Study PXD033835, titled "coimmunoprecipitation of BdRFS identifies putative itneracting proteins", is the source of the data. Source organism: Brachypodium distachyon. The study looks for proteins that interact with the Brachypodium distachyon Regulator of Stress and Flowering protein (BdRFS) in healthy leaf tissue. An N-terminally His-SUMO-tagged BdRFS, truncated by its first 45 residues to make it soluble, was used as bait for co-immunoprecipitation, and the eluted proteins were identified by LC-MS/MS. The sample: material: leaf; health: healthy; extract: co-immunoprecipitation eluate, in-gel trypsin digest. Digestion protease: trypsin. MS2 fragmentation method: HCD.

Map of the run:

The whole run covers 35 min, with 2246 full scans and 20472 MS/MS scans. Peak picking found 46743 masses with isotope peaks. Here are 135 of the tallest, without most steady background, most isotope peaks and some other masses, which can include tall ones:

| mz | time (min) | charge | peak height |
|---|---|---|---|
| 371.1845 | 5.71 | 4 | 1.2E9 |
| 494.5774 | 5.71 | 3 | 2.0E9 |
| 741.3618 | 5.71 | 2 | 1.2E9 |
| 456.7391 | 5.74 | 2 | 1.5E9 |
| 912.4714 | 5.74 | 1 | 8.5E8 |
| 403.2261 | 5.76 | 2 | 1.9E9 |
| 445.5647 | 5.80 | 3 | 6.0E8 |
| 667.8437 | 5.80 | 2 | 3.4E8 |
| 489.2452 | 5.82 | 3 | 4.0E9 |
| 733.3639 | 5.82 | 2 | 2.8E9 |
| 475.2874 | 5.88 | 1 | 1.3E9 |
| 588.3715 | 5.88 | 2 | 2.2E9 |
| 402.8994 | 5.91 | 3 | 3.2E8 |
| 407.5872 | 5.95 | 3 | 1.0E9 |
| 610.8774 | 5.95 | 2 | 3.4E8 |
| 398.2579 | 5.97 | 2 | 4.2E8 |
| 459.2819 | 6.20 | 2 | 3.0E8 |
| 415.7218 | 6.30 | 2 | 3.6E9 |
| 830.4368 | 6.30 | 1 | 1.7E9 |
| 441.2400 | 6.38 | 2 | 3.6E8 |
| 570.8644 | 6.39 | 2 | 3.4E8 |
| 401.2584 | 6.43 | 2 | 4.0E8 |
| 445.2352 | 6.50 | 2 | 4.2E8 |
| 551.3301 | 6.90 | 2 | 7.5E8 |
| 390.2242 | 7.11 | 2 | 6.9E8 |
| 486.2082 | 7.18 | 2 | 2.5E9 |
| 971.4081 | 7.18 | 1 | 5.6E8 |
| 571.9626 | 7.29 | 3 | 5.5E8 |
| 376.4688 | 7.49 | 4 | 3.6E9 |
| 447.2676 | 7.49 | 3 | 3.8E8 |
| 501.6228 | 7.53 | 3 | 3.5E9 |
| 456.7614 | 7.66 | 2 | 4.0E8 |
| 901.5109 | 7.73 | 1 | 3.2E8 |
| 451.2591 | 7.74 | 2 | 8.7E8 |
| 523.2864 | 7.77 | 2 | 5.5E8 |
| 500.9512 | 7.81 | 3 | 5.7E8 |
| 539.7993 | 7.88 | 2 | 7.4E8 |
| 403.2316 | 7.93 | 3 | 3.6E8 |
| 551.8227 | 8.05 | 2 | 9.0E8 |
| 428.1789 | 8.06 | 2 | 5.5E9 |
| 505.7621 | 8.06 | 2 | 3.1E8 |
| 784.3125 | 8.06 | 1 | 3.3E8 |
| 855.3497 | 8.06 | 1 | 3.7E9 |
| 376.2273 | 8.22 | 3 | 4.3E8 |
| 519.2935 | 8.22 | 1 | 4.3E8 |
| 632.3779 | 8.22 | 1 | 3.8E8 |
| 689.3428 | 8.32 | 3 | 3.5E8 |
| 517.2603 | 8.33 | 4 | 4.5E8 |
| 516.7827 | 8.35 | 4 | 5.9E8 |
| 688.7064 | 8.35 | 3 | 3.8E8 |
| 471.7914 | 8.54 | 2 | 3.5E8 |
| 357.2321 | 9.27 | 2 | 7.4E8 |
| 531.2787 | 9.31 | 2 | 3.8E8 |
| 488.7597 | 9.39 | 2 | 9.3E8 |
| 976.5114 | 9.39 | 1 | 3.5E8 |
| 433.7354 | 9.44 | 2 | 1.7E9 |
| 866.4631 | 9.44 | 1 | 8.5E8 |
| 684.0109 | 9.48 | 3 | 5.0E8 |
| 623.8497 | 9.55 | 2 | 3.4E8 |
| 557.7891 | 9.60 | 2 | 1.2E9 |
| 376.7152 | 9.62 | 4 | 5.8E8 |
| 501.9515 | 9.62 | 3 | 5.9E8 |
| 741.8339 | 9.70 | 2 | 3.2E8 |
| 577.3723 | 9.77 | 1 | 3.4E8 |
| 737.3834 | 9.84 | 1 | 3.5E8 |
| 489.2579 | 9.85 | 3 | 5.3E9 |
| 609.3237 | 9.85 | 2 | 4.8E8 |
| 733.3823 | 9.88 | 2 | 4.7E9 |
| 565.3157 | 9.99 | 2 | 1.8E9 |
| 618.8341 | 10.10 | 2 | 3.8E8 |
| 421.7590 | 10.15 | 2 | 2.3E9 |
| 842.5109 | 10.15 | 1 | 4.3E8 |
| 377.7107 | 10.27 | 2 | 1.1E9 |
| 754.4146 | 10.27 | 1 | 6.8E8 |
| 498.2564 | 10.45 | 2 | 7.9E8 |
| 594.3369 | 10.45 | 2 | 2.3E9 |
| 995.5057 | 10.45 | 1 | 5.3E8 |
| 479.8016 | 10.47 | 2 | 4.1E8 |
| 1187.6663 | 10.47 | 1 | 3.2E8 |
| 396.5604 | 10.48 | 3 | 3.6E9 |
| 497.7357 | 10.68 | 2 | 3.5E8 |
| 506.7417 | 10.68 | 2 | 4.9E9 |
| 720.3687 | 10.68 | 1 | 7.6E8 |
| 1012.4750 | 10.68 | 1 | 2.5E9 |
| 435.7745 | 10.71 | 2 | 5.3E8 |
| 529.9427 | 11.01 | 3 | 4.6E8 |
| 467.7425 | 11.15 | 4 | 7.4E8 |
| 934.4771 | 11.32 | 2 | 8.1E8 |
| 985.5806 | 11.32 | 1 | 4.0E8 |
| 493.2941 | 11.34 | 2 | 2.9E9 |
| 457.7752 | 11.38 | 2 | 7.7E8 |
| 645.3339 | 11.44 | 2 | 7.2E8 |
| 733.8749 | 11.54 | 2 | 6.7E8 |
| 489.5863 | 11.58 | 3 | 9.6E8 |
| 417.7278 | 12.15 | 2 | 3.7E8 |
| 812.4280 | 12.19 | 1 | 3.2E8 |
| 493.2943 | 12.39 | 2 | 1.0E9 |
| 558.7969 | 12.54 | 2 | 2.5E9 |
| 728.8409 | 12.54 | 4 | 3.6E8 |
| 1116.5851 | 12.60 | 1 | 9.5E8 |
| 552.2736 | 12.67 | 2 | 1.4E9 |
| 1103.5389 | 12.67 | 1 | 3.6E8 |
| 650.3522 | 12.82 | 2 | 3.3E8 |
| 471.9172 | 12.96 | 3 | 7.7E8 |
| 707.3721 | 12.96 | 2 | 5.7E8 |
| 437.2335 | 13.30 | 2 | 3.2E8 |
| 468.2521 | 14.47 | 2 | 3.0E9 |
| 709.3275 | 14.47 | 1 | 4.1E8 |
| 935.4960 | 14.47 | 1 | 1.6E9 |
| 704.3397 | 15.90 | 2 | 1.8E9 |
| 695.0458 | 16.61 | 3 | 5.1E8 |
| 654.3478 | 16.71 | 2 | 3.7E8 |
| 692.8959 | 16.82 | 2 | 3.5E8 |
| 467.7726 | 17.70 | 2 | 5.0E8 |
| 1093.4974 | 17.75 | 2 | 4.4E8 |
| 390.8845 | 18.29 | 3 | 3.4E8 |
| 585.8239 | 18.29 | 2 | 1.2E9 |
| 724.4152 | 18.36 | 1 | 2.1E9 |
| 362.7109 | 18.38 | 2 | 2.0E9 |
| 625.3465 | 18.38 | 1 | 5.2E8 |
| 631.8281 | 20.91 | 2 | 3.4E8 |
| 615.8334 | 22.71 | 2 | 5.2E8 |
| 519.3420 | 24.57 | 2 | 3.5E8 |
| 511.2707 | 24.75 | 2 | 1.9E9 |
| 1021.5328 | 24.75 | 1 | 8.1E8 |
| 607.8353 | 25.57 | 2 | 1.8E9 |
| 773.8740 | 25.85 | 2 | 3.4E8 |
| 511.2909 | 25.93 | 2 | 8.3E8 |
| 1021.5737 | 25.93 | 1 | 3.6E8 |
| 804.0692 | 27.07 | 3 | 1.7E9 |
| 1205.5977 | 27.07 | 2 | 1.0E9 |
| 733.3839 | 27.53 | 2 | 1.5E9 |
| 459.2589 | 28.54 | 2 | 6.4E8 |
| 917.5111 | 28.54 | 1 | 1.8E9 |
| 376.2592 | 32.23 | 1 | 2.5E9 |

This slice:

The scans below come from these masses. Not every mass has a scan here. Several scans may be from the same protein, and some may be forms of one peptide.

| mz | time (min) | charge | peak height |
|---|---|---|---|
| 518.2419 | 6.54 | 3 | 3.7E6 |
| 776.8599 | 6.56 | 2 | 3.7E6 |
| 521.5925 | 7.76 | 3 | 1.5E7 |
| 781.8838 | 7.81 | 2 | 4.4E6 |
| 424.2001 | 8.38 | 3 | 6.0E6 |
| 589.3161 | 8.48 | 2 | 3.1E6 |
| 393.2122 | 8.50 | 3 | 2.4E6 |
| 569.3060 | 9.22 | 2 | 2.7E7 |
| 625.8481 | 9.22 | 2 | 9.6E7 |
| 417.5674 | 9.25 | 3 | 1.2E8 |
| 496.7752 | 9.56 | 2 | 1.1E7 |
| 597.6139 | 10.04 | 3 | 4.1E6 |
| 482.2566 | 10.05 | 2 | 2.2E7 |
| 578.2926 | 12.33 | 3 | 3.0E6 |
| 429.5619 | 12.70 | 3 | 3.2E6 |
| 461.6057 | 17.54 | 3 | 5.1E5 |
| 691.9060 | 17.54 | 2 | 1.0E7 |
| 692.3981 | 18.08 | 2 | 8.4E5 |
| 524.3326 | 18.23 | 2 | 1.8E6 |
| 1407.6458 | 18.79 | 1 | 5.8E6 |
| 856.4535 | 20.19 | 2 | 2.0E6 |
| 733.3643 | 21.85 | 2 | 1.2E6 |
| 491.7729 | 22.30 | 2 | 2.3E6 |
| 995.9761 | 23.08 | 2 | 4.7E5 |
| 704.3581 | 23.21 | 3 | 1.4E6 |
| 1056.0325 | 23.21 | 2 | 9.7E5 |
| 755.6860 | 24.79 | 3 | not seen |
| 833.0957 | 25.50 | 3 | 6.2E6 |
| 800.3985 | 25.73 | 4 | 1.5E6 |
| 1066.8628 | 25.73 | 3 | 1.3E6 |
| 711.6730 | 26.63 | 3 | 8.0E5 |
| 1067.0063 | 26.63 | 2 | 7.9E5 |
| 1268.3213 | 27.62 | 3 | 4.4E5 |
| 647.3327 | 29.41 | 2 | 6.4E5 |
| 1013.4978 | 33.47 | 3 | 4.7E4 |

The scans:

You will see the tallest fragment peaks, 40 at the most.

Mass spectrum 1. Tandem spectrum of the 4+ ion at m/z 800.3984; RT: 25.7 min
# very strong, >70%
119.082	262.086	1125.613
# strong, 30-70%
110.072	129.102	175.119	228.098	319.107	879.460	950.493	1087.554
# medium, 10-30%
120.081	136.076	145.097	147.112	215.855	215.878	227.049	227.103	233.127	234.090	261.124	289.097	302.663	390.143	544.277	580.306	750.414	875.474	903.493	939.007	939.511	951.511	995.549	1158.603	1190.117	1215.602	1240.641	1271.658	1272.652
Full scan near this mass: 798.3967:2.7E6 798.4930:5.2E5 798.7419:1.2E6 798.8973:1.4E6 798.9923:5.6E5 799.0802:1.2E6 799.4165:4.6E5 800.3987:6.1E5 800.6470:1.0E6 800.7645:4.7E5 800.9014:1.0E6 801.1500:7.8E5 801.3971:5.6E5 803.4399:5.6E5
Annotation: y1 +R at 175.119 | y4 +ELY at 580.306 | y6 +AV at 750.414 | y7 +E at 879.460 | y8 +A at 950.493 | y9 +H at 1087.554 | y9²⁺ at 544.277 | y10 +A at 1158.603 | y11 +L at 1271.658 | y16²⁺ at 903.493 | y17²⁺ +A at 939.007 | y18²⁺ +I at 995.549 | y20²⁺ +PY at 1125.613 | y21²⁺ +E at 1190.117 | y22²⁺ +T at 1240.641 | b2 +TC(+57.02) at 262.086 | b3 +G at 319.107 | b4 +A at 390.143 | a2 at 234.090 | int EP at 227.103 | int PY-CO at 233.127 | int PY at 261.124 | int C(+57.02)GA at 289.097 | Imm-H at 110.072 | Imm-Y at 136.076 | y17²⁺ iso1 at 939.511 | y11 iso1 at 1272.652
Candidates:
1. TC(+57.02)GAGNSATEPYIAGHNLLLAHAEAVELYR: confident

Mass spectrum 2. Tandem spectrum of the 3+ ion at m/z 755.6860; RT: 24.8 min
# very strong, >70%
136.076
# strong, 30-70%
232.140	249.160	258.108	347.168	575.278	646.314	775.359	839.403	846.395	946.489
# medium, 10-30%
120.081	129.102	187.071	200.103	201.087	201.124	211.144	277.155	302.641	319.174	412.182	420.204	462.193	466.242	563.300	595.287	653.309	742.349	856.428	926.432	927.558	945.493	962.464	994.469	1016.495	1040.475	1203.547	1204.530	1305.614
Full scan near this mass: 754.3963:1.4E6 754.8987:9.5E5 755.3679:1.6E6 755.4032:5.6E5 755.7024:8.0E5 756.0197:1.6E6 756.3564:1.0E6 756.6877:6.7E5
Annotation: -
Candidates: none found
Some peaks fit a peptide that may have been co-isolated: LYM(+15.99)EARPLEEGLAEAIDDGR/3 at m/z 755.37, with y2 at 232.140 | b2 at 277.155 | y3 at 347.168 | y4 at 462.193 | y5 at 575.278 | y6 at 646.314 | y7 at 775.359 | y8 at 846.395 | y10 at 1016.495 | b11 at 1305.614

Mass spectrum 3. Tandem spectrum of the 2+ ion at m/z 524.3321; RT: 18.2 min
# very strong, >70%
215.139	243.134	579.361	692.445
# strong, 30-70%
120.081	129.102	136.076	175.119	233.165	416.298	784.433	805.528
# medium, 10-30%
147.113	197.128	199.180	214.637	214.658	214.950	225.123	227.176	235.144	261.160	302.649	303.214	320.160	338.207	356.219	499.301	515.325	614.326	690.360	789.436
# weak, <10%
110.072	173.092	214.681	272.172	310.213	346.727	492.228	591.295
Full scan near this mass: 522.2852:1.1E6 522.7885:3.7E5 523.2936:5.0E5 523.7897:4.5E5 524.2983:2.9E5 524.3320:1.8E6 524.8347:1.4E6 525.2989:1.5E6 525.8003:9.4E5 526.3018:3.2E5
Annotation: y1 +R at 175.119 | y2 +K at 303.214 | y3 +I at 416.298 | y4 +Y at 579.361 | y5 +L at 692.445 | y5²⁺ at 346.727 | y6 +L at 805.528 | b2 +EL at 243.134 | b3 +L at 356.219 | b2-H2O at 225.123 | b3-H2O at 338.207 | a2 at 215.139 | precursor-H2O²⁺ at 515.325 | int LL-CO at 199.180 | int LL at 227.176 | Imm-Y at 136.076
Candidates:
1. ELLLYIKR: fairly confident

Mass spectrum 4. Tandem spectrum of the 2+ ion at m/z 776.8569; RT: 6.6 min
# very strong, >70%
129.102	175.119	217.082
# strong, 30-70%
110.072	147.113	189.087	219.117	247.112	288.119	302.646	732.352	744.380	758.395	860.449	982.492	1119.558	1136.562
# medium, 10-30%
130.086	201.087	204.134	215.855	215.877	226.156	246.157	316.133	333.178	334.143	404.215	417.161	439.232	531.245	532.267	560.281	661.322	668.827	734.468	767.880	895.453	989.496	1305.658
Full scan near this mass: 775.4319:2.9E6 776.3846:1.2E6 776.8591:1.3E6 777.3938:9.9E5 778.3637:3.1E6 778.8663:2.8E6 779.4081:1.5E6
Annotation: y1 +K at 147.113 | y3 +GE at 333.178 | y4 +A at 404.215 | y5 +Q at 532.267 | y6 +E at 661.322 | y7 +A at 732.352 | y8 +K at 860.449 | y9 +E at 989.496 | y10 +F at 1136.562 | y12²⁺ +AE at 668.827 | b2 +SE at 217.082 | b3 +A at 288.119 | b4 +E at 417.161 | y1-H2O at 129.102 | y1-NH3 at 130.086 | a2 at 189.087
Candidates:
1. SEAEFEKAEQAGEK: fairly confident

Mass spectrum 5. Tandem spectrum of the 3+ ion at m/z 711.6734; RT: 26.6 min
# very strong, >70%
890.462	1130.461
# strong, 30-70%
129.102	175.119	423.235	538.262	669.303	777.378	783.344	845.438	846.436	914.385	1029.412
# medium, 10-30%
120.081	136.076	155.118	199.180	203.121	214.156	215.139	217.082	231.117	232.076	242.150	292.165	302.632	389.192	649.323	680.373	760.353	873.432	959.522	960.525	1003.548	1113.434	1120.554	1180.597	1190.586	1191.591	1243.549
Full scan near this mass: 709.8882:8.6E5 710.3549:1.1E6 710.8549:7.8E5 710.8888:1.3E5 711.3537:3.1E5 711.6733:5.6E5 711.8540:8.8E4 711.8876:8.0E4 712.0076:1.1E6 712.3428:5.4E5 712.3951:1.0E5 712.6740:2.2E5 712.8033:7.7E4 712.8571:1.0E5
Annotation: y1 +R at 175.119 | y3 +TF at 423.235 | y4 +D at 538.262 | y5 +M at 669.303 | y6 +N at 783.344 | y7 +M at 914.385 | y8 +D at 1029.412 | y9 +T at 1130.461 | y10 +I at 1243.549 | b2 +YK at 292.165 | b5 +EDL at 649.323 | b6 +Q at 777.378 | b6²⁺ at 389.192 | b7 +L at 890.462 | b8 +I at 1003.548 | y9-NH3 at 1113.434 | b6-NH3 at 760.353 | b7-NH3 at 873.432 | int LQ-CO at 214.156 | int IT at 215.139 | int TD at 217.082 | int LQ at 242.150 | Imm-F at 120.081 | Imm-Y at 136.076
Candidates:
1. YKEDLQLITDMNMDTFR: confident

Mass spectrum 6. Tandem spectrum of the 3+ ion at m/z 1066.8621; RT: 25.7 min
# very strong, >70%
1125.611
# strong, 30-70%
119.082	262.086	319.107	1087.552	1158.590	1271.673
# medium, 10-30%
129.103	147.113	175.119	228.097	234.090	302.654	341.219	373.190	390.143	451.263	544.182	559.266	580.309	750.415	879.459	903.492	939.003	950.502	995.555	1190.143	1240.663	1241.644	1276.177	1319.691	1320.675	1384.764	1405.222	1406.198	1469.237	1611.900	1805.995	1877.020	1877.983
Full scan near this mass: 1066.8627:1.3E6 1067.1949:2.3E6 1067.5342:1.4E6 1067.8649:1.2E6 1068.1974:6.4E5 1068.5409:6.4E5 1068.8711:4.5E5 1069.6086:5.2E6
Same neutral mass as scan 1, at another charge and at about the same time. Shared peaks include scan 1's y10, y11, y16²⁺, y17²⁺, y18²⁺, y20²⁺, y21²⁺ and y22²⁺.
Annotation: y1 +R at 175.119 | y3 +LY at 451.263 | y4 +E at 580.309 | y6 +AV at 750.415 | y7 +E at 879.459 | y8 +A at 950.502 | y9 +H at 1087.552 | y10 +A at 1158.590 | y11 +L at 1271.673 | y12 +L at 1384.764 | y14 +NL at 1611.900 | y16 +GH at 1805.995 | y16²⁺ at 903.492 | y17 +A at 1877.020 | y17²⁺ at 939.003 | y18²⁺ +I at 995.555 | y20²⁺ +PY at 1125.611 | y21²⁺ +E at 1190.143 | y22²⁺ +T at 1240.663 | y23²⁺ +A at 1276.177 | y24²⁺ +S at 1319.691 | y26²⁺ +GN at 1405.222 | y28²⁺ +GA at 1469.237 | b2 +TC(+57.02) at 262.086 | b3 +G at 319.107 | b4 +A at 390.143 | b6-NH3 at 544.182 | a2 at 234.090 | int NLL at 341.219
Candidates:
1. TC(+57.02)GAGNSATEPYIAGHNLLLAHAEAVELYR: confident

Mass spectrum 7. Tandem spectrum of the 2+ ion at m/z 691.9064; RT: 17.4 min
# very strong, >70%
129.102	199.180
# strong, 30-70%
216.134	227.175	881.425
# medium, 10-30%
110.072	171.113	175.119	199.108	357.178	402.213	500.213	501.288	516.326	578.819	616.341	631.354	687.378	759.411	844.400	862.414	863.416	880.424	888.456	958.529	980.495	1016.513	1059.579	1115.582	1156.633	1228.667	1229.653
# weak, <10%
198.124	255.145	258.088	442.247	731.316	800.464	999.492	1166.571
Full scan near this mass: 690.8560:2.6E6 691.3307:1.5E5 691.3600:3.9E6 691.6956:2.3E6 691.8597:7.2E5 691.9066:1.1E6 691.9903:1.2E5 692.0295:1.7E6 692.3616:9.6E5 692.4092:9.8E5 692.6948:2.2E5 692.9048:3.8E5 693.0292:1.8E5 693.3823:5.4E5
Annotation: y6 at 616.341 | y7 +A at 687.378 | y8 +I at 800.464 | y10 +GT at 958.529 | y11 +T at 1059.579 | y12 +P at 1156.633 | y12²⁺ at 578.819 | b2 +IL at 227.175 | y1-H2O at 129.102 | a2 at 199.180 | int PTGT at 357.178
Candidates:
1. ILPTGTIAGGINQK: fairly confident
Likely interfering peptide: LLEYGHMLVQEQDNVKR/3 at m/z 691.36, with y1 at 175.119 | y4 at 516.326 | y5 at 631.354 | y6 at 759.411 | b7 at 844.400 | y7 at 888.456 | y8 at 1016.513 | y9 at 1115.582 | y10 at 1228.667

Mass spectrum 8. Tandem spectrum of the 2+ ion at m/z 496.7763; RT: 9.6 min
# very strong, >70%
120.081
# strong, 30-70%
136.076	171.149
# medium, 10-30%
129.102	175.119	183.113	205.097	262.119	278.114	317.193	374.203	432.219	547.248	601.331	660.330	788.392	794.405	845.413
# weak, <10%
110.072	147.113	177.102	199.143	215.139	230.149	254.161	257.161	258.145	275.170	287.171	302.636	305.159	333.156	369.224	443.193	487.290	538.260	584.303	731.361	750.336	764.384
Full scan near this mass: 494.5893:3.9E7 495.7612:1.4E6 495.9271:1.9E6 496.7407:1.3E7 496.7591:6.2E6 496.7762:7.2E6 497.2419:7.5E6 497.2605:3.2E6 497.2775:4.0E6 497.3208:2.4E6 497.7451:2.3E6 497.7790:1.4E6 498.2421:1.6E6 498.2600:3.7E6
Annotation: y1 +K at 147.113 | y2 +Q at 275.170 | y7 at 794.405 | b2 +VV at 199.143 | y1-H2O at 129.102 | y2-H2O at 257.161 | y2-NH3 at 258.145 | a2 at 171.149 | Imm-F at 120.081
Candidates:
1. VVGSEFVQK: fairly confident

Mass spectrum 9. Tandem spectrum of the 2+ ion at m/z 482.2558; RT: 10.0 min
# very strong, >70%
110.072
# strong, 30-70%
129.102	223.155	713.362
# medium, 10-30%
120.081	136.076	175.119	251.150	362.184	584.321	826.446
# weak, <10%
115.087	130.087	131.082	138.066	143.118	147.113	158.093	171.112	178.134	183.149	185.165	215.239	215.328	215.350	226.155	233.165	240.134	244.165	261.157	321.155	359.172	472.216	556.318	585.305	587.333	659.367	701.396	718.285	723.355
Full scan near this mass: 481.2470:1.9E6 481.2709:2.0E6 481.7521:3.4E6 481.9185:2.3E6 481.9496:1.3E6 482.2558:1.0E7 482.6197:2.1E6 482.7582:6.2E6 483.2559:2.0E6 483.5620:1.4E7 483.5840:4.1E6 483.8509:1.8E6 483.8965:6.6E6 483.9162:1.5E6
Annotation: y1 +R at 175.119 | y4 +FVY at 584.321 | y5 +E at 713.362 | y6 +L at 826.446 | b2 +HL at 251.150 | y1-NH3 at 158.093 | y2-NH3 at 321.155 | b3-H2O at 362.184 | a2 at 223.155 | Imm-H at 110.072 | Imm-F at 120.081 | Imm-Y at 136.076
Candidates:
1. HLEFVYR: confident

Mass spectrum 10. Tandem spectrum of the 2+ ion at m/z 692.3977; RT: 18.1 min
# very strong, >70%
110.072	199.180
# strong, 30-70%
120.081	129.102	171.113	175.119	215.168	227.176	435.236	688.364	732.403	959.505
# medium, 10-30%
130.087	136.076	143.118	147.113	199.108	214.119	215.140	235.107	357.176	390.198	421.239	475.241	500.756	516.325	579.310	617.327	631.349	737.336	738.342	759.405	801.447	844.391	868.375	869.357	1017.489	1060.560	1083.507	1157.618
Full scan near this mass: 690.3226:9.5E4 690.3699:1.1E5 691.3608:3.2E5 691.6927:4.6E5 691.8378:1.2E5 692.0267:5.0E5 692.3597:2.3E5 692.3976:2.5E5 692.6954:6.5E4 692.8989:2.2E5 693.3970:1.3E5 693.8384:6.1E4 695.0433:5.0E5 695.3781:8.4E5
Against scan 7, the neutral mass is about 0.98 Da heavier. Shared peaks include scan 7's b2. Shifted by that mass: that scan's y6 to 617.327, y7 to 688.364, y8 to 801.447, y11 to 1060.560, y12 to 1157.618.
Annotation: y1 +K at 147.113 | y3 +NQ(+0.98) at 390.198 | y6 +GGI at 617.327 | y7 +A at 688.364 | y8 +I at 801.447 | y11 +TGT at 1060.560 | y12 +P at 1157.618 | y12²⁺ at 579.310 | b2 +IL at 227.176 | y1-H2O at 129.102 | y1-NH3 at 130.087 | a2 at 199.180 | int INQ(+0.98) at 357.176
Candidates:
1. ILPTGTIAGGINQ(+0.98)K: leaning
2. ILPTGTIAGGIN(+0.98)QK: doubtful

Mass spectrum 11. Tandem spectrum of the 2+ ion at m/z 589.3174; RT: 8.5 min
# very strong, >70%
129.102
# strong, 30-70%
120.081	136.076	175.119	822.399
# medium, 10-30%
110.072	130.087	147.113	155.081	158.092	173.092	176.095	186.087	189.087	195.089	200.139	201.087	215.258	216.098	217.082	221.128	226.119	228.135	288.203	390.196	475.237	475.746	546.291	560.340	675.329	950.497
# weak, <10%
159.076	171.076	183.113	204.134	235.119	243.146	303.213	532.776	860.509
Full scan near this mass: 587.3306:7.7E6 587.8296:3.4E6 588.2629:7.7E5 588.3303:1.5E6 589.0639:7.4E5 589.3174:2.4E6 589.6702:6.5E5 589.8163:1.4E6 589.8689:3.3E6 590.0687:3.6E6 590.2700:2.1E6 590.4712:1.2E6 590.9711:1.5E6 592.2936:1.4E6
Annotation: y1 +R at 175.119 | y2 +L at 288.203 | y4 +EE at 546.291 | y5 +E at 675.329 | y6 +F at 822.399 | y7 +K at 950.497 | y7²⁺ at 475.746 | y8²⁺ +N at 532.776 | b2 +IN at 228.135 | y1-NH3 at 158.092 | b4-H2O²⁺ at 243.146 | a2 at 200.139 | Imm-F at 120.081
Candidates:
1. INKFEEELR: confident

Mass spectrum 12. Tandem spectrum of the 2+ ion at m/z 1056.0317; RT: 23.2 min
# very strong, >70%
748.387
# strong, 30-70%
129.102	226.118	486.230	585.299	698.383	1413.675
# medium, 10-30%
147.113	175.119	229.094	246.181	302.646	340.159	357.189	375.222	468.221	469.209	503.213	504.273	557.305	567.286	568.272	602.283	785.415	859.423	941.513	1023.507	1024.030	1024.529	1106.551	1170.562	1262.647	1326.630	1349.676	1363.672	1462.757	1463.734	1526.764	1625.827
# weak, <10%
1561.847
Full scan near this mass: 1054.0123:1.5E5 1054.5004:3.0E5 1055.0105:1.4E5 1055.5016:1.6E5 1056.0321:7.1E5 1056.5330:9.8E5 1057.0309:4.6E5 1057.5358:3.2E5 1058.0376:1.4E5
Annotation: y1 +K at 147.113 | y2 +V at 246.181 | y3 +E at 375.222 | y4 +E at 504.273 | y6 +PF at 748.387 | y8 +FQ at 1023.507 | y9 +M(+15.99) at 1170.562 | y11 +GV at 1326.630 | y12 +S at 1413.675 | y13 +L at 1526.764 | y14 +V at 1625.827 | b3 +GGN at 229.094 | b4 +K at 357.189 | b5 +E at 486.230 | b6 +V at 585.299 | b7 +L at 698.383 | b8 +S at 785.415 | b10 +GV at 941.513 | b13 +M(+15.99)FQ at 1363.672 | y1-H2O at 129.102 | y7-NH3 at 859.423 | y9-CH4SO at 1106.551 | y11-CH4SO at 1262.647 | y12-CH4SO at 1349.676 | y13-CH4SO at 1462.757 | b4-NH3 at 340.159 | b5-H2O at 468.221 | b5-NH3 at 469.209 | b6-H2O at 567.286 | b6-NH3 at 568.272 | a6 at 557.305 | precursor-CH4SO²⁺ at 1024.030 | int QP at 226.118 | int PFEE at 503.213 | int PFEEV at 602.283 | precursor-CH4SO²⁺ iso1 at 1024.529
Candidates:
1. GGNKEVLSGVM(+15.99)FQPFEEVK: confident

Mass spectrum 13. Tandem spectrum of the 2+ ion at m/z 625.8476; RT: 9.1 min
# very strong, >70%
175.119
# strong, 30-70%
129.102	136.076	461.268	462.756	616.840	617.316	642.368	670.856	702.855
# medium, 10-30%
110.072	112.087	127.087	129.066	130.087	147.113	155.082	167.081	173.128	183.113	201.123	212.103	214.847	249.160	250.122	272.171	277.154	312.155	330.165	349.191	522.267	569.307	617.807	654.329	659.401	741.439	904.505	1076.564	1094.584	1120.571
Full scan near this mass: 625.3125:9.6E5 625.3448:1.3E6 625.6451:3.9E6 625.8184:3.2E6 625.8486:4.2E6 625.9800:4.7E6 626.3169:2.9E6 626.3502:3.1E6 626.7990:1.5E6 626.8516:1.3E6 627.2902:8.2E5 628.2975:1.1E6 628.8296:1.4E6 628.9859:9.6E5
Annotation: y1 +R at 175.119 | y5 at 659.401 | y7²⁺ +YV at 461.268 | y9²⁺ +SE at 569.307 | b2 +IS at 201.123 | b3 +E at 330.165 | b9 at 1076.564 | y5-NH3 at 642.368 | y6-NH3 at 741.439 | y7-NH3 at 904.505 | y9-NH3 at 1120.571 | b2-H2O at 183.113 | b3-H2O at 312.155 | a2 at 173.128 | precursor-H2O²⁺ at 616.840 | Imm-R-NH3 at 112.087 | Imm-Y at 136.076
Candidates:
1. ISEYVSQLRR: confident

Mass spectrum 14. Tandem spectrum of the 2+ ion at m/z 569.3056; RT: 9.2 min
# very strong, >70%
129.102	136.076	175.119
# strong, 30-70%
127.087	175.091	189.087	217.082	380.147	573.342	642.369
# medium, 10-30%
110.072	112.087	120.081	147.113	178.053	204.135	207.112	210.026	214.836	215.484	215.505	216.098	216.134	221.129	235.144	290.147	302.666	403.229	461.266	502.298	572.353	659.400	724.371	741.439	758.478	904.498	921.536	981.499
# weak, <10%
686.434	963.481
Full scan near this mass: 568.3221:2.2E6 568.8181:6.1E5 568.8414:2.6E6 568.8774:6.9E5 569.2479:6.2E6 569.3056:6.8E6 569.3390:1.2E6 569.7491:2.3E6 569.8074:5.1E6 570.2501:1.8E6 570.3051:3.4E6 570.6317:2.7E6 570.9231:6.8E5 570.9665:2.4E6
Compared with scan 13, this peptide measures about 113.08 Da lighter. The two peak together, so the shorter may have broken off the longer in the ion source. Shared peaks include that scan's y1, y5 and y7²⁺. Moved by the same mass: scan 13's b3 to 217.082 (b2 here), b9 to 963.481 (b8 here).
Annotation: y1 +R at 175.119 | y4 +QLR at 572.353 | y5 +S at 659.400 | y6 +V at 758.478 | y7 +Y at 921.536 | y7²⁺ at 461.266 | b2 +SE at 217.082 | b3 +Y at 380.147 | b8 at 963.481 | y5-NH3 at 642.369 | y6-NH3 at 741.439 | y7-NH3 at 904.498 | a2 at 189.087 | int SQ at 216.098 | Imm-R-NH3 at 112.087 | Imm-Y at 136.076
Candidates:
1. SEYVSQLRR: confident

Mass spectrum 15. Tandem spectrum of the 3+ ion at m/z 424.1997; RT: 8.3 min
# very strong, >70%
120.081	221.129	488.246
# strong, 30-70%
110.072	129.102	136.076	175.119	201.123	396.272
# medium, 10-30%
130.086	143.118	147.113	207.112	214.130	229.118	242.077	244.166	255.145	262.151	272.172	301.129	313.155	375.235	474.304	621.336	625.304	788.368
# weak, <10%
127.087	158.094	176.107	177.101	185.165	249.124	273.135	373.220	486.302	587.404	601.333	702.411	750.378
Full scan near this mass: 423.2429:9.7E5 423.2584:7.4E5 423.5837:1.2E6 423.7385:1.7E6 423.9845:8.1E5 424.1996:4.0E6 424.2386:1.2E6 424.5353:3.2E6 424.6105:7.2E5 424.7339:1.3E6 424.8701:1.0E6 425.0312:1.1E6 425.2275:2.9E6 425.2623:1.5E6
Annotation: y1 +R at 175.119 | y2 +S at 262.151 | y4 +PE at 488.246 | y5 +H at 625.304 | y5²⁺ at 313.155 | y6 +Y at 788.368 | b2 +TF at 249.124 | y1-NH3 at 158.094 | a2 at 221.129 | int YH-CO at 273.135 | int YH at 301.129 | Imm-H at 110.072 | Imm-F at 120.081 | Imm-Y at 136.076
Candidates:
1. TFAYYHPESR: confident

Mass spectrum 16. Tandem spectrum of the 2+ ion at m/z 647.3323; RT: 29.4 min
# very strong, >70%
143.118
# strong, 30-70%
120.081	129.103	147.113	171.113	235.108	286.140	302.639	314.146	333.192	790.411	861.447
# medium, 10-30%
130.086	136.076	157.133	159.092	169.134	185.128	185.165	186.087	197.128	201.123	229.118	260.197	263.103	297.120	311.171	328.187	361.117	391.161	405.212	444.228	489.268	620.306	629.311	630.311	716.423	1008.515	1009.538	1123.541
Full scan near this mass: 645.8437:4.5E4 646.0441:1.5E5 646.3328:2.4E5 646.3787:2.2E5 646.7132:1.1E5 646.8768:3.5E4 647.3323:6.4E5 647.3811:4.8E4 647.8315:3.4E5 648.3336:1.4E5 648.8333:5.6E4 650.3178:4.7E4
Annotation: y1 +K at 147.113 | y2 +I at 260.197 | y4 +ND at 489.268 | y5 +M at 620.306 | y7 +GL at 790.411 | y8 +A at 861.447 | y9 +F at 1008.515 | y10 +D at 1123.541 | b2 +GL at 171.113 | b3 +D at 286.140 | y1-H2O at 129.103 | y1-NH3 at 130.086 | a2 at 143.118 | int LD-CO at 201.123 | int LD at 229.118 | int DF-CO at 235.108 | int DF at 263.103 | int MND at 361.117 | int DFAG at 391.161 | Imm-F at 120.081
Candidates:
1. GLDFAGLMNDIK: confident

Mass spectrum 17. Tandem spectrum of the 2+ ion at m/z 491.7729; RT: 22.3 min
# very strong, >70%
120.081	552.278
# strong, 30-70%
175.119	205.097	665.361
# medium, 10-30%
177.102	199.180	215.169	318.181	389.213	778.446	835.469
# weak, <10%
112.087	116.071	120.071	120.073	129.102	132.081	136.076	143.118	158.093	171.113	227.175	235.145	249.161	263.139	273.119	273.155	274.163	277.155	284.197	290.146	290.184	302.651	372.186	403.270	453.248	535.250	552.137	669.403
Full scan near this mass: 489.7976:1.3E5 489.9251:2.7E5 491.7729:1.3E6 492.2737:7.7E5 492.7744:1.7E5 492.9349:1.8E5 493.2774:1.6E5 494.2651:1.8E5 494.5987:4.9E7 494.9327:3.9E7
Annotation: y1 +R at 175.119 | y2 +D at 290.146 | y3 +V at 389.213 | y4 +Y at 552.278 | y5 +I at 665.361 | y6 +L at 778.446 | y7 +G at 835.469 | b2 +FG at 205.097 | b3 +L at 318.181 | y1-NH3 at 158.093 | y2-NH3 at 273.119 | y3-NH3 at 372.186 | y4-NH3 at 535.250 | a2 at 177.102 | a3 at 290.184 | int GL-CO at 143.118 | int GL at 171.113 | int LI-CO at 199.180 | int LI at 227.175 | int YV-CO at 235.145 | int IY-CO at 249.161 | int YV at 263.139 | int IY at 277.155 | int GLI at 284.197 | Imm-R-NH3 at 112.087 | Imm-F at 120.081 | Imm-Y at 136.076
Candidates:
1. FGLIYVDR: confident

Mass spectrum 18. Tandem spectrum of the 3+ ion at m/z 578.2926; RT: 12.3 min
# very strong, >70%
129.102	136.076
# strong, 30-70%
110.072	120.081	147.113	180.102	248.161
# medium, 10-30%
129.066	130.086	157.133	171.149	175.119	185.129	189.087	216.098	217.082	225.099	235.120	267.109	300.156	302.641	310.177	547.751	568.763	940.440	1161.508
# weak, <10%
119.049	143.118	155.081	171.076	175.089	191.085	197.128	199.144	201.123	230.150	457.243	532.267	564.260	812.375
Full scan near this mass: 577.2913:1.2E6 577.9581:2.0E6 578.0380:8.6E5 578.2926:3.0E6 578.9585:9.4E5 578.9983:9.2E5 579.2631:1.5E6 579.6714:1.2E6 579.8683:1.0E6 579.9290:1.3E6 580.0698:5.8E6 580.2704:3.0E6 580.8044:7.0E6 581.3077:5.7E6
Annotation: y1 +K at 147.113 | y2 +Y at 310.177 | y3 +F at 457.243 | y9 at 1161.508 | b2 +TN at 216.098 | y1-H2O at 129.102 | y1-NH3 at 130.086 | Imm-F at 120.081 | Imm-Y at 136.076
Candidates:
1. TNVKKPETDFDFYK isolated at M+1: fairly confident

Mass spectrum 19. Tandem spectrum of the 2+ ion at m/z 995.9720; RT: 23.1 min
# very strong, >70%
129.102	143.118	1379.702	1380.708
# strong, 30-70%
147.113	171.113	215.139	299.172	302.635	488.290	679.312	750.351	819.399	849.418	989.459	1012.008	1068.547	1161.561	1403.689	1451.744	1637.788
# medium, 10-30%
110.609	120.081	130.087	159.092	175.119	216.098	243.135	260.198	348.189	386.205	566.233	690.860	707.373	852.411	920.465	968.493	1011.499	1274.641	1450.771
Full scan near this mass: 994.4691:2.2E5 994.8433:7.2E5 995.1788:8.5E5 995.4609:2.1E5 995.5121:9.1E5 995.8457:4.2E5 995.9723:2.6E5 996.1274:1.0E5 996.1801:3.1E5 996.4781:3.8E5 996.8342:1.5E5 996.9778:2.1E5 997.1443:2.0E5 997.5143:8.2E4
Annotation: y1 +K at 147.113 | y2 +L at 260.198 | y4 +PM at 488.290 | y7 +GFC(+57.02) at 852.411 | y8 +H at 989.459 | y10 +TA at 1161.561 | y11 +L at 1274.641 | y12 +E at 1403.689 | y1-H2O at 129.102 | y1-NH3 at 130.087 | Imm-F at 120.081
Candidates:
1. SDGNTIELTAHGFC(+57.02)PMLK: fairly confident
Likely interfering peptide: AVQSM(+15.99)TTLISGLQGEAPSGFAGRPYVGGSK/3 at m/z 994.85, with b2 at 171.113 | b3 at 299.172 | y4 at 348.189 | b4 at 386.205 | y7 at 707.373 | y14 at 1379.702

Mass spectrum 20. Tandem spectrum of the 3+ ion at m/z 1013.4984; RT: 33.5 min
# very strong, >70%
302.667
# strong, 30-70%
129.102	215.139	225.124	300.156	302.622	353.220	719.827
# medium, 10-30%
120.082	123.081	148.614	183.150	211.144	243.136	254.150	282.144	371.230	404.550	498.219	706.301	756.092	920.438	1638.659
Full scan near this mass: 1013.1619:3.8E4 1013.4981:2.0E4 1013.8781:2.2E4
Annotation: -
Candidates: unidentified

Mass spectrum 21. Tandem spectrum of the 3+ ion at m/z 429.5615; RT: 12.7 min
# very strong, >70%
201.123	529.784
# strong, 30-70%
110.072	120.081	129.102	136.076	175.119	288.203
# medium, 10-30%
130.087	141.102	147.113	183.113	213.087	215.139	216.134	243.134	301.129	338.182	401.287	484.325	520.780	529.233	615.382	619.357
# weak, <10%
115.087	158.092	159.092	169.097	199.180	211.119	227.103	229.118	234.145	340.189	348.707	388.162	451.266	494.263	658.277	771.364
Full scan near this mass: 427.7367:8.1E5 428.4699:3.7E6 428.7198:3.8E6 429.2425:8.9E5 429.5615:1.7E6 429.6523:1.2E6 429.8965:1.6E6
Annotation: y1 +R at 175.119 | y2 +L at 288.203 | b2 +HY at 301.129 | b4 +DL at 529.233 | y1-NH3 at 158.092 | a3 at 388.162 | Imm-H at 110.072 | Imm-Y at 136.076
Candidates:
1. HYDLLIEDLR: doubtful
2. RSGNELEKEPK: doubtful

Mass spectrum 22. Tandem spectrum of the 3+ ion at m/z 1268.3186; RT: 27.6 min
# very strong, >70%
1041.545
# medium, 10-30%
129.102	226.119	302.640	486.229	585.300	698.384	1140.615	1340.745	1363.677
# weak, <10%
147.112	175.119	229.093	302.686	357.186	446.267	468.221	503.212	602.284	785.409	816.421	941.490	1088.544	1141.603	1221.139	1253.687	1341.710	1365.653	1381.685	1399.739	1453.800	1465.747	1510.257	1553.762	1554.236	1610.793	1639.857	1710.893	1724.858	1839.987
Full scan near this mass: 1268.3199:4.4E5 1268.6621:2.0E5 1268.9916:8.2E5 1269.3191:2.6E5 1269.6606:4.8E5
Relative to scan 12, this peptide measures about 1691.89 Da heavier. Shared peaks include that scan's b3, b4, b5, b6, b7, b8 and b13.
Annotation: y1 +R at 175.119 | y4 +SLA at 446.267 | y8 at 816.421 | y10 +PQ at 1041.545 | y11 +V at 1140.615 | y12 +L at 1253.687 | y13 +S at 1340.745 | y14 +L at 1453.800 | y16 +GE at 1639.857 | y17 +A at 1710.893 | b3 +GGN at 229.093 | b4 +K at 357.186 | b5 +E at 486.229 | b6 +V at 585.300 | b7 +L at 698.384 | b8 +S at 785.409 | b10 +GV at 941.490 | b11 +M(+15.99) at 1088.544 | b13 +FQ at 1363.677 | b26²⁺ at 1381.685 | b5-H2O at 468.221 | int QP at 226.119 | int PFEE at 503.212
Candidates:
1. GGNKEVLSGVM(+15.99)FQPFEEVKAGELSLVPQGQGQSLAR: confident

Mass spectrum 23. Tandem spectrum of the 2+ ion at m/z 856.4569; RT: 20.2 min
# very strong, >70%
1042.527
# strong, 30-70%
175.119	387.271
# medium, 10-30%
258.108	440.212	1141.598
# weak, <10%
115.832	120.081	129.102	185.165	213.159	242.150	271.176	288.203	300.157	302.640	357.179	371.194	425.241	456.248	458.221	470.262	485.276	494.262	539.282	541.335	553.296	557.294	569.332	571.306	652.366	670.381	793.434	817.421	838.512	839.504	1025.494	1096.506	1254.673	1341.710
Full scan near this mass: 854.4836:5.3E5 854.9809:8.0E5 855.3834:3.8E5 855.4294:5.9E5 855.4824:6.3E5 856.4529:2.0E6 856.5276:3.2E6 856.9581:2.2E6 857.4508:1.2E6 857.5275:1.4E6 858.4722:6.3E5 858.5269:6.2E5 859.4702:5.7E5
Annotation: y1 +R at 175.119 | y8 at 817.421 | y10 +PQ at 1042.527 | y11 +V at 1141.598 | y12 +L at 1254.673 | y13 +S at 1341.710 | b3 +AGE at 258.108 | b4 +L at 371.194 | b5 +S at 458.221 | b6 +L at 571.306 | b7 +V at 670.381 | y5-NH3 at 557.294 | y10-NH3 at 1025.494 | b5-H2O at 440.212 | b6-H2O at 553.296 | b7-H2O at 652.366 | int LV-CO at 185.165 | int LV at 213.159 | int GEL at 300.157
Candidates:
1. AGELSLVPQGQ(+0.98)GQSLAR: tentative
2. AGELSLVPQGQGQ(+0.98)SLAR: tentative

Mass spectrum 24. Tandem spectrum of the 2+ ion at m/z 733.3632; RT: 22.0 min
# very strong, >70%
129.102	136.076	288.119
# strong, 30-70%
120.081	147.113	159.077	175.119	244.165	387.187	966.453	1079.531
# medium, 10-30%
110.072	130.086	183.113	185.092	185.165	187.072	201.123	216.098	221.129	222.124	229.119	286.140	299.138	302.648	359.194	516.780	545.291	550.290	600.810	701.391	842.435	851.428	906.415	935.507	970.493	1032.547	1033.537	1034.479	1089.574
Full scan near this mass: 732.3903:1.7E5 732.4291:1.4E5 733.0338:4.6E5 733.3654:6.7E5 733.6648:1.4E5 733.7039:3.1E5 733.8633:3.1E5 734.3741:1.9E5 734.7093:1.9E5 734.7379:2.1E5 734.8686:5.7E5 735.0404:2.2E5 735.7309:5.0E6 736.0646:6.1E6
Annotation: y1 +K at 147.113 | y4 +NW(+3.99)V at 550.290 | y7 +SVD at 851.428 | y8 +D at 966.453 | y9 +I at 1079.531 | b2 +TG at 159.077 | b3 +E at 288.119 | b4 +V at 387.187 | y1-H2O at 129.102 | y1-NH3 at 130.086 | a4 at 359.194 | int GEV at 286.140
Candidates:
1. TGEVIDSVDNW(+3.99)VK: fairly confident

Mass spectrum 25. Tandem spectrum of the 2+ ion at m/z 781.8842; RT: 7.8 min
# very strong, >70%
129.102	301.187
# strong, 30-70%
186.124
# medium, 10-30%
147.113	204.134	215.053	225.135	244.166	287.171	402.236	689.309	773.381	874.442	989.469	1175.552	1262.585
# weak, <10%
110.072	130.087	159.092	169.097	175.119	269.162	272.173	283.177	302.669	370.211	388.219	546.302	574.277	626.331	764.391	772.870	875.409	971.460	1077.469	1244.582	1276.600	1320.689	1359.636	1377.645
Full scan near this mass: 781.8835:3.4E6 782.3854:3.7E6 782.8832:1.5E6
Annotation: y1 +K at 147.113 | y2 +G at 204.134 | y3 +P at 301.187 | y4 +T at 402.236 | y6 +SH at 626.331 | y8 +TF at 874.442 | y9 +D at 989.469 | y10 +W at 1175.552 | y11 +T at 1276.600 | y12 +T at 1377.645 | b2 +GK at 186.124 | b3 +T at 287.171 | b4 +T at 388.219 | b11 at 1262.585 | b12 +P at 1359.636 | y1-H2O at 129.102 | y1-NH3 at 130.087 | y3-H2O at 283.177 | y9-H2O at 971.460 | b2-NH3 at 169.097 | b3-H2O at 269.162 | b4-H2O at 370.211 | b11-H2O at 1244.582 | Imm-H at 110.072 | Imm-W at 159.092
Candidates:
1. GKTTWDTFSHTPGK: confident

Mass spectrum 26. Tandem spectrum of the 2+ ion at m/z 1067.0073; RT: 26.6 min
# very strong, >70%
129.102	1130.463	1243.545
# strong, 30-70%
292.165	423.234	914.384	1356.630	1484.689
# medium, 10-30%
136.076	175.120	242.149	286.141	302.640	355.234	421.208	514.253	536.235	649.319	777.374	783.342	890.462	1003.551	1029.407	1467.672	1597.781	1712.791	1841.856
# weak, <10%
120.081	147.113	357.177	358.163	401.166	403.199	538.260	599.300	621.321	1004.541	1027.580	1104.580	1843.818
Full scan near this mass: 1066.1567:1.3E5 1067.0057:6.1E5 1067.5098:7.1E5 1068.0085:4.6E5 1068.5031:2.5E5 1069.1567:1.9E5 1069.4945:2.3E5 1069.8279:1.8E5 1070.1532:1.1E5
Same neutral mass as scan 5, at another charge and at about the same time. The peaks in common include scan 5's y1, y3, y4, y6, y7, y8, y9 and y10.
Annotation: y1 +R at 175.120 | y3 +TF at 423.234 | y4 +D at 538.260 | y6 +NM at 783.342 | y7 +M at 914.384 | y8 +D at 1029.407 | y9 +T at 1130.463 | y10 +I at 1243.545 | y11 +L at 1356.630 | y12 +Q at 1484.689 | y13 +L at 1597.781 | y14 +D at 1712.791 | y15 +E at 1841.856 | b2 +YK at 292.165 | b3 +E at 421.208 | b4 +D at 536.235 | b5 +L at 649.319 | b6 +Q at 777.374 | b7 +L at 890.462 | b8 +I at 1003.551 | b9 +T at 1104.580 | y12-NH3 at 1467.672 | b3-H2O at 403.199 | a5 at 621.321 | int LQ at 242.149 | int LQL at 355.234 | int DLQ at 357.177 | int EDL at 358.163 | Imm-F at 120.081 | Imm-Y at 136.076
Candidates:
1. YKEDLQLITDMNMDTFR: confident

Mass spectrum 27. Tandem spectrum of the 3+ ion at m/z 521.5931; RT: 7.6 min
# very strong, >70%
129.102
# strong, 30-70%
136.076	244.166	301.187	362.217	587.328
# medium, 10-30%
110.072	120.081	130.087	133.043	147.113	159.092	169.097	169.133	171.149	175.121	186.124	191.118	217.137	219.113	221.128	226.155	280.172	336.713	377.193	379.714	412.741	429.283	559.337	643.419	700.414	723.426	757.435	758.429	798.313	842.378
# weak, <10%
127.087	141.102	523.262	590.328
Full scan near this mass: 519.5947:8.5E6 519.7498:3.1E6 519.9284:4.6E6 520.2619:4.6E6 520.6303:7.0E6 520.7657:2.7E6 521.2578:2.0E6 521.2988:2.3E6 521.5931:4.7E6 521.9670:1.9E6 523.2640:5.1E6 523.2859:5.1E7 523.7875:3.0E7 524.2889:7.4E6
Same neutral mass as scan 25, in a different charge state and at about the same time. Recurring here: that scan's b2, y1 and y3.
Annotation: y1 +K at 147.113 | y3 +PG at 301.187 | b2 +GK at 186.124 | y1-H2O at 129.102 | y1-NH3 at 130.087 | b2-NH3 at 169.097 | Imm-H at 110.072 | Imm-F at 120.081 | Imm-W at 159.092
Candidates:
1. GKTTWDTFSHTPGK: tentative

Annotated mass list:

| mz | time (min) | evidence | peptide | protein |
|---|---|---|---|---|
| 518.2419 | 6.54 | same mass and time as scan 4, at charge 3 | SEAEFEKAEQAGEK | aspartate--tRNA ligase (I1IUM8) |
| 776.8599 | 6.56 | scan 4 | SEAEFEKAEQAGEK | aspartate--tRNA ligase (I1IUM8) |
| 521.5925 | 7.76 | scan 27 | GKTTWDTFSHTPGK (uncertain) | Beta-glucosidase (I1I8G4), if the peptide is right |
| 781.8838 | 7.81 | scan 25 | GKTTWDTFSHTPGK | Beta-glucosidase (I1I8G4) |
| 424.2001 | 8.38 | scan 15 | TFAYYHPESR | Aspartate aminotransferase (I1GY46) |
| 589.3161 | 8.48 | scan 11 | INKFEEELR | Phenylalanine ammonia-lyase (I1IBR5) |
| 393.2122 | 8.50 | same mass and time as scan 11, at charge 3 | INKFEEELR | Phenylalanine ammonia-lyase (I1IBR5) |
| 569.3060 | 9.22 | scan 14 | SEYVSQLRR | Ferritin (I1IV67) |
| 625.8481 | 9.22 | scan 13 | ISEYVSQLRR | Ferritin (I1IV67) |
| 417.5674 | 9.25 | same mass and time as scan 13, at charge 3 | ISEYVSQLRR | Ferritin (I1IV67) |
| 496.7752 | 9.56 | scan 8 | VVGSEFVQK | 26S proteasome regulatory subunit 6B homolog (I1HZN8) |
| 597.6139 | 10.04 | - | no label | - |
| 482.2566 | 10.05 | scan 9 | HLEFVYR | Beta-glucosidase (I1I8G4) |
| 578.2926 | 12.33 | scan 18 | TNVKKPETDFDFYK isolated at M+1 | 26S proteasome regulatory subunit 6B homolog (I1HZN8) |
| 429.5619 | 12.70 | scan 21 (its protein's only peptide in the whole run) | HYDLLIEDLR (only a guess) | Myb-like domain-containing protein (I1GKN1), if the peptide is right (rests on one peptide) |
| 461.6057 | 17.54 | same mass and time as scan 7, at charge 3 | ILPTGTIAGGINQK | Beta-glucosidase (I1I8G4) |
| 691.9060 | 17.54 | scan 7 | ILPTGTIAGGINQK | Beta-glucosidase (I1I8G4) |
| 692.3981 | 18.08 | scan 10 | ILPTGTIAGGINQ(+0.98)K (site uncertain) | Beta-glucosidase (I1I8G4) |
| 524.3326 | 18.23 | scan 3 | ELLLYIKR | Beta-glucosidase (I1I8G4) |
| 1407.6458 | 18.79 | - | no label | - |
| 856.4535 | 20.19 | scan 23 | AGELSLVPQGQ(+0.98)GQSLAR (only a guess) | Ferritin (I1IV67), if the peptide is right |
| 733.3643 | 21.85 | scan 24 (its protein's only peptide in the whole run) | TGEVIDSVDNW(+3.99)VK | KOW domain-containing protein (I1GWA4) (rests on one peptide) |
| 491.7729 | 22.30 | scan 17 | FGLIYVDR | Beta-glucosidase (I1I8G4) |
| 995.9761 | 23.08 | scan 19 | SDGNTIELTAHGFC(+57.02)PMLK | Dirigent protein (I1ITH7) |
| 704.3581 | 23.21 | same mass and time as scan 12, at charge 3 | GGNKEVLSGVM(+15.99)FQPFEEVK | Ferritin (I1IV67) |
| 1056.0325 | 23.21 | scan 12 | GGNKEVLSGVM(+15.99)FQPFEEVK | Ferritin (I1IV67) |
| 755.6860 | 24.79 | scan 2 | no label | - |
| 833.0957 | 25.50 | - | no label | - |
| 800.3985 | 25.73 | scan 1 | TC(+57.02)GAGNSATEPYIAGHNLLLAHAEAVELYR | Beta-glucosidase (I1I8G4) |
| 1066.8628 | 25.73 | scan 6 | TC(+57.02)GAGNSATEPYIAGHNLLLAHAEAVELYR | Beta-glucosidase (I1I8G4) |
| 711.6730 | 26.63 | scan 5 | YKEDLQLITDMNMDTFR | Beta-glucosidase (I1I8G4) |
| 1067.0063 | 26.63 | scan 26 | YKEDLQLITDMNMDTFR | Beta-glucosidase (I1I8G4) |
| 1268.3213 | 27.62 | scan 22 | GGNKEVLSGVM(+15.99)FQPFEEVKAGELSLVPQGQGQSLAR | Ferritin (I1IV67) |
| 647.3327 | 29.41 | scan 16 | GLDFAGLMNDIK | Aspartate aminotransferase (I1GY46) |
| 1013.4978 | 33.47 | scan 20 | no label | - |

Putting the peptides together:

- Scans 1, 3, 5, 6, 7, 9, 10, 17, 25 and 26: 7 peptides of Beta-glucosidase (LOC100822045, I1I8G4). These scans cover residues 61-74, 91-107, 115-128, 225-254, 396-403, 443-449 and 479-486 of its 508 residues. Scan 27 may belong here too.
- Scans 8 and 18: 2 peptides of 26S proteasome regulatory subunit 6B homolog (LOC100839111, I1HZN8). These scans cover residues 231-239 and 406-419 of its 419 residues.
- Scans 12, 13, 14 and 22: 4 peptides of Ferritin (LOC100837024, I1IV67). These scans cover residues 43-78 and 221-230 of its 249 residues. Scan 23 may belong here too.
- Scans 15 and 16: 2 peptides of Aspartate aminotransferase (LOC100826634, I1GY46). These scans cover residues 176-197 of its 430 residues.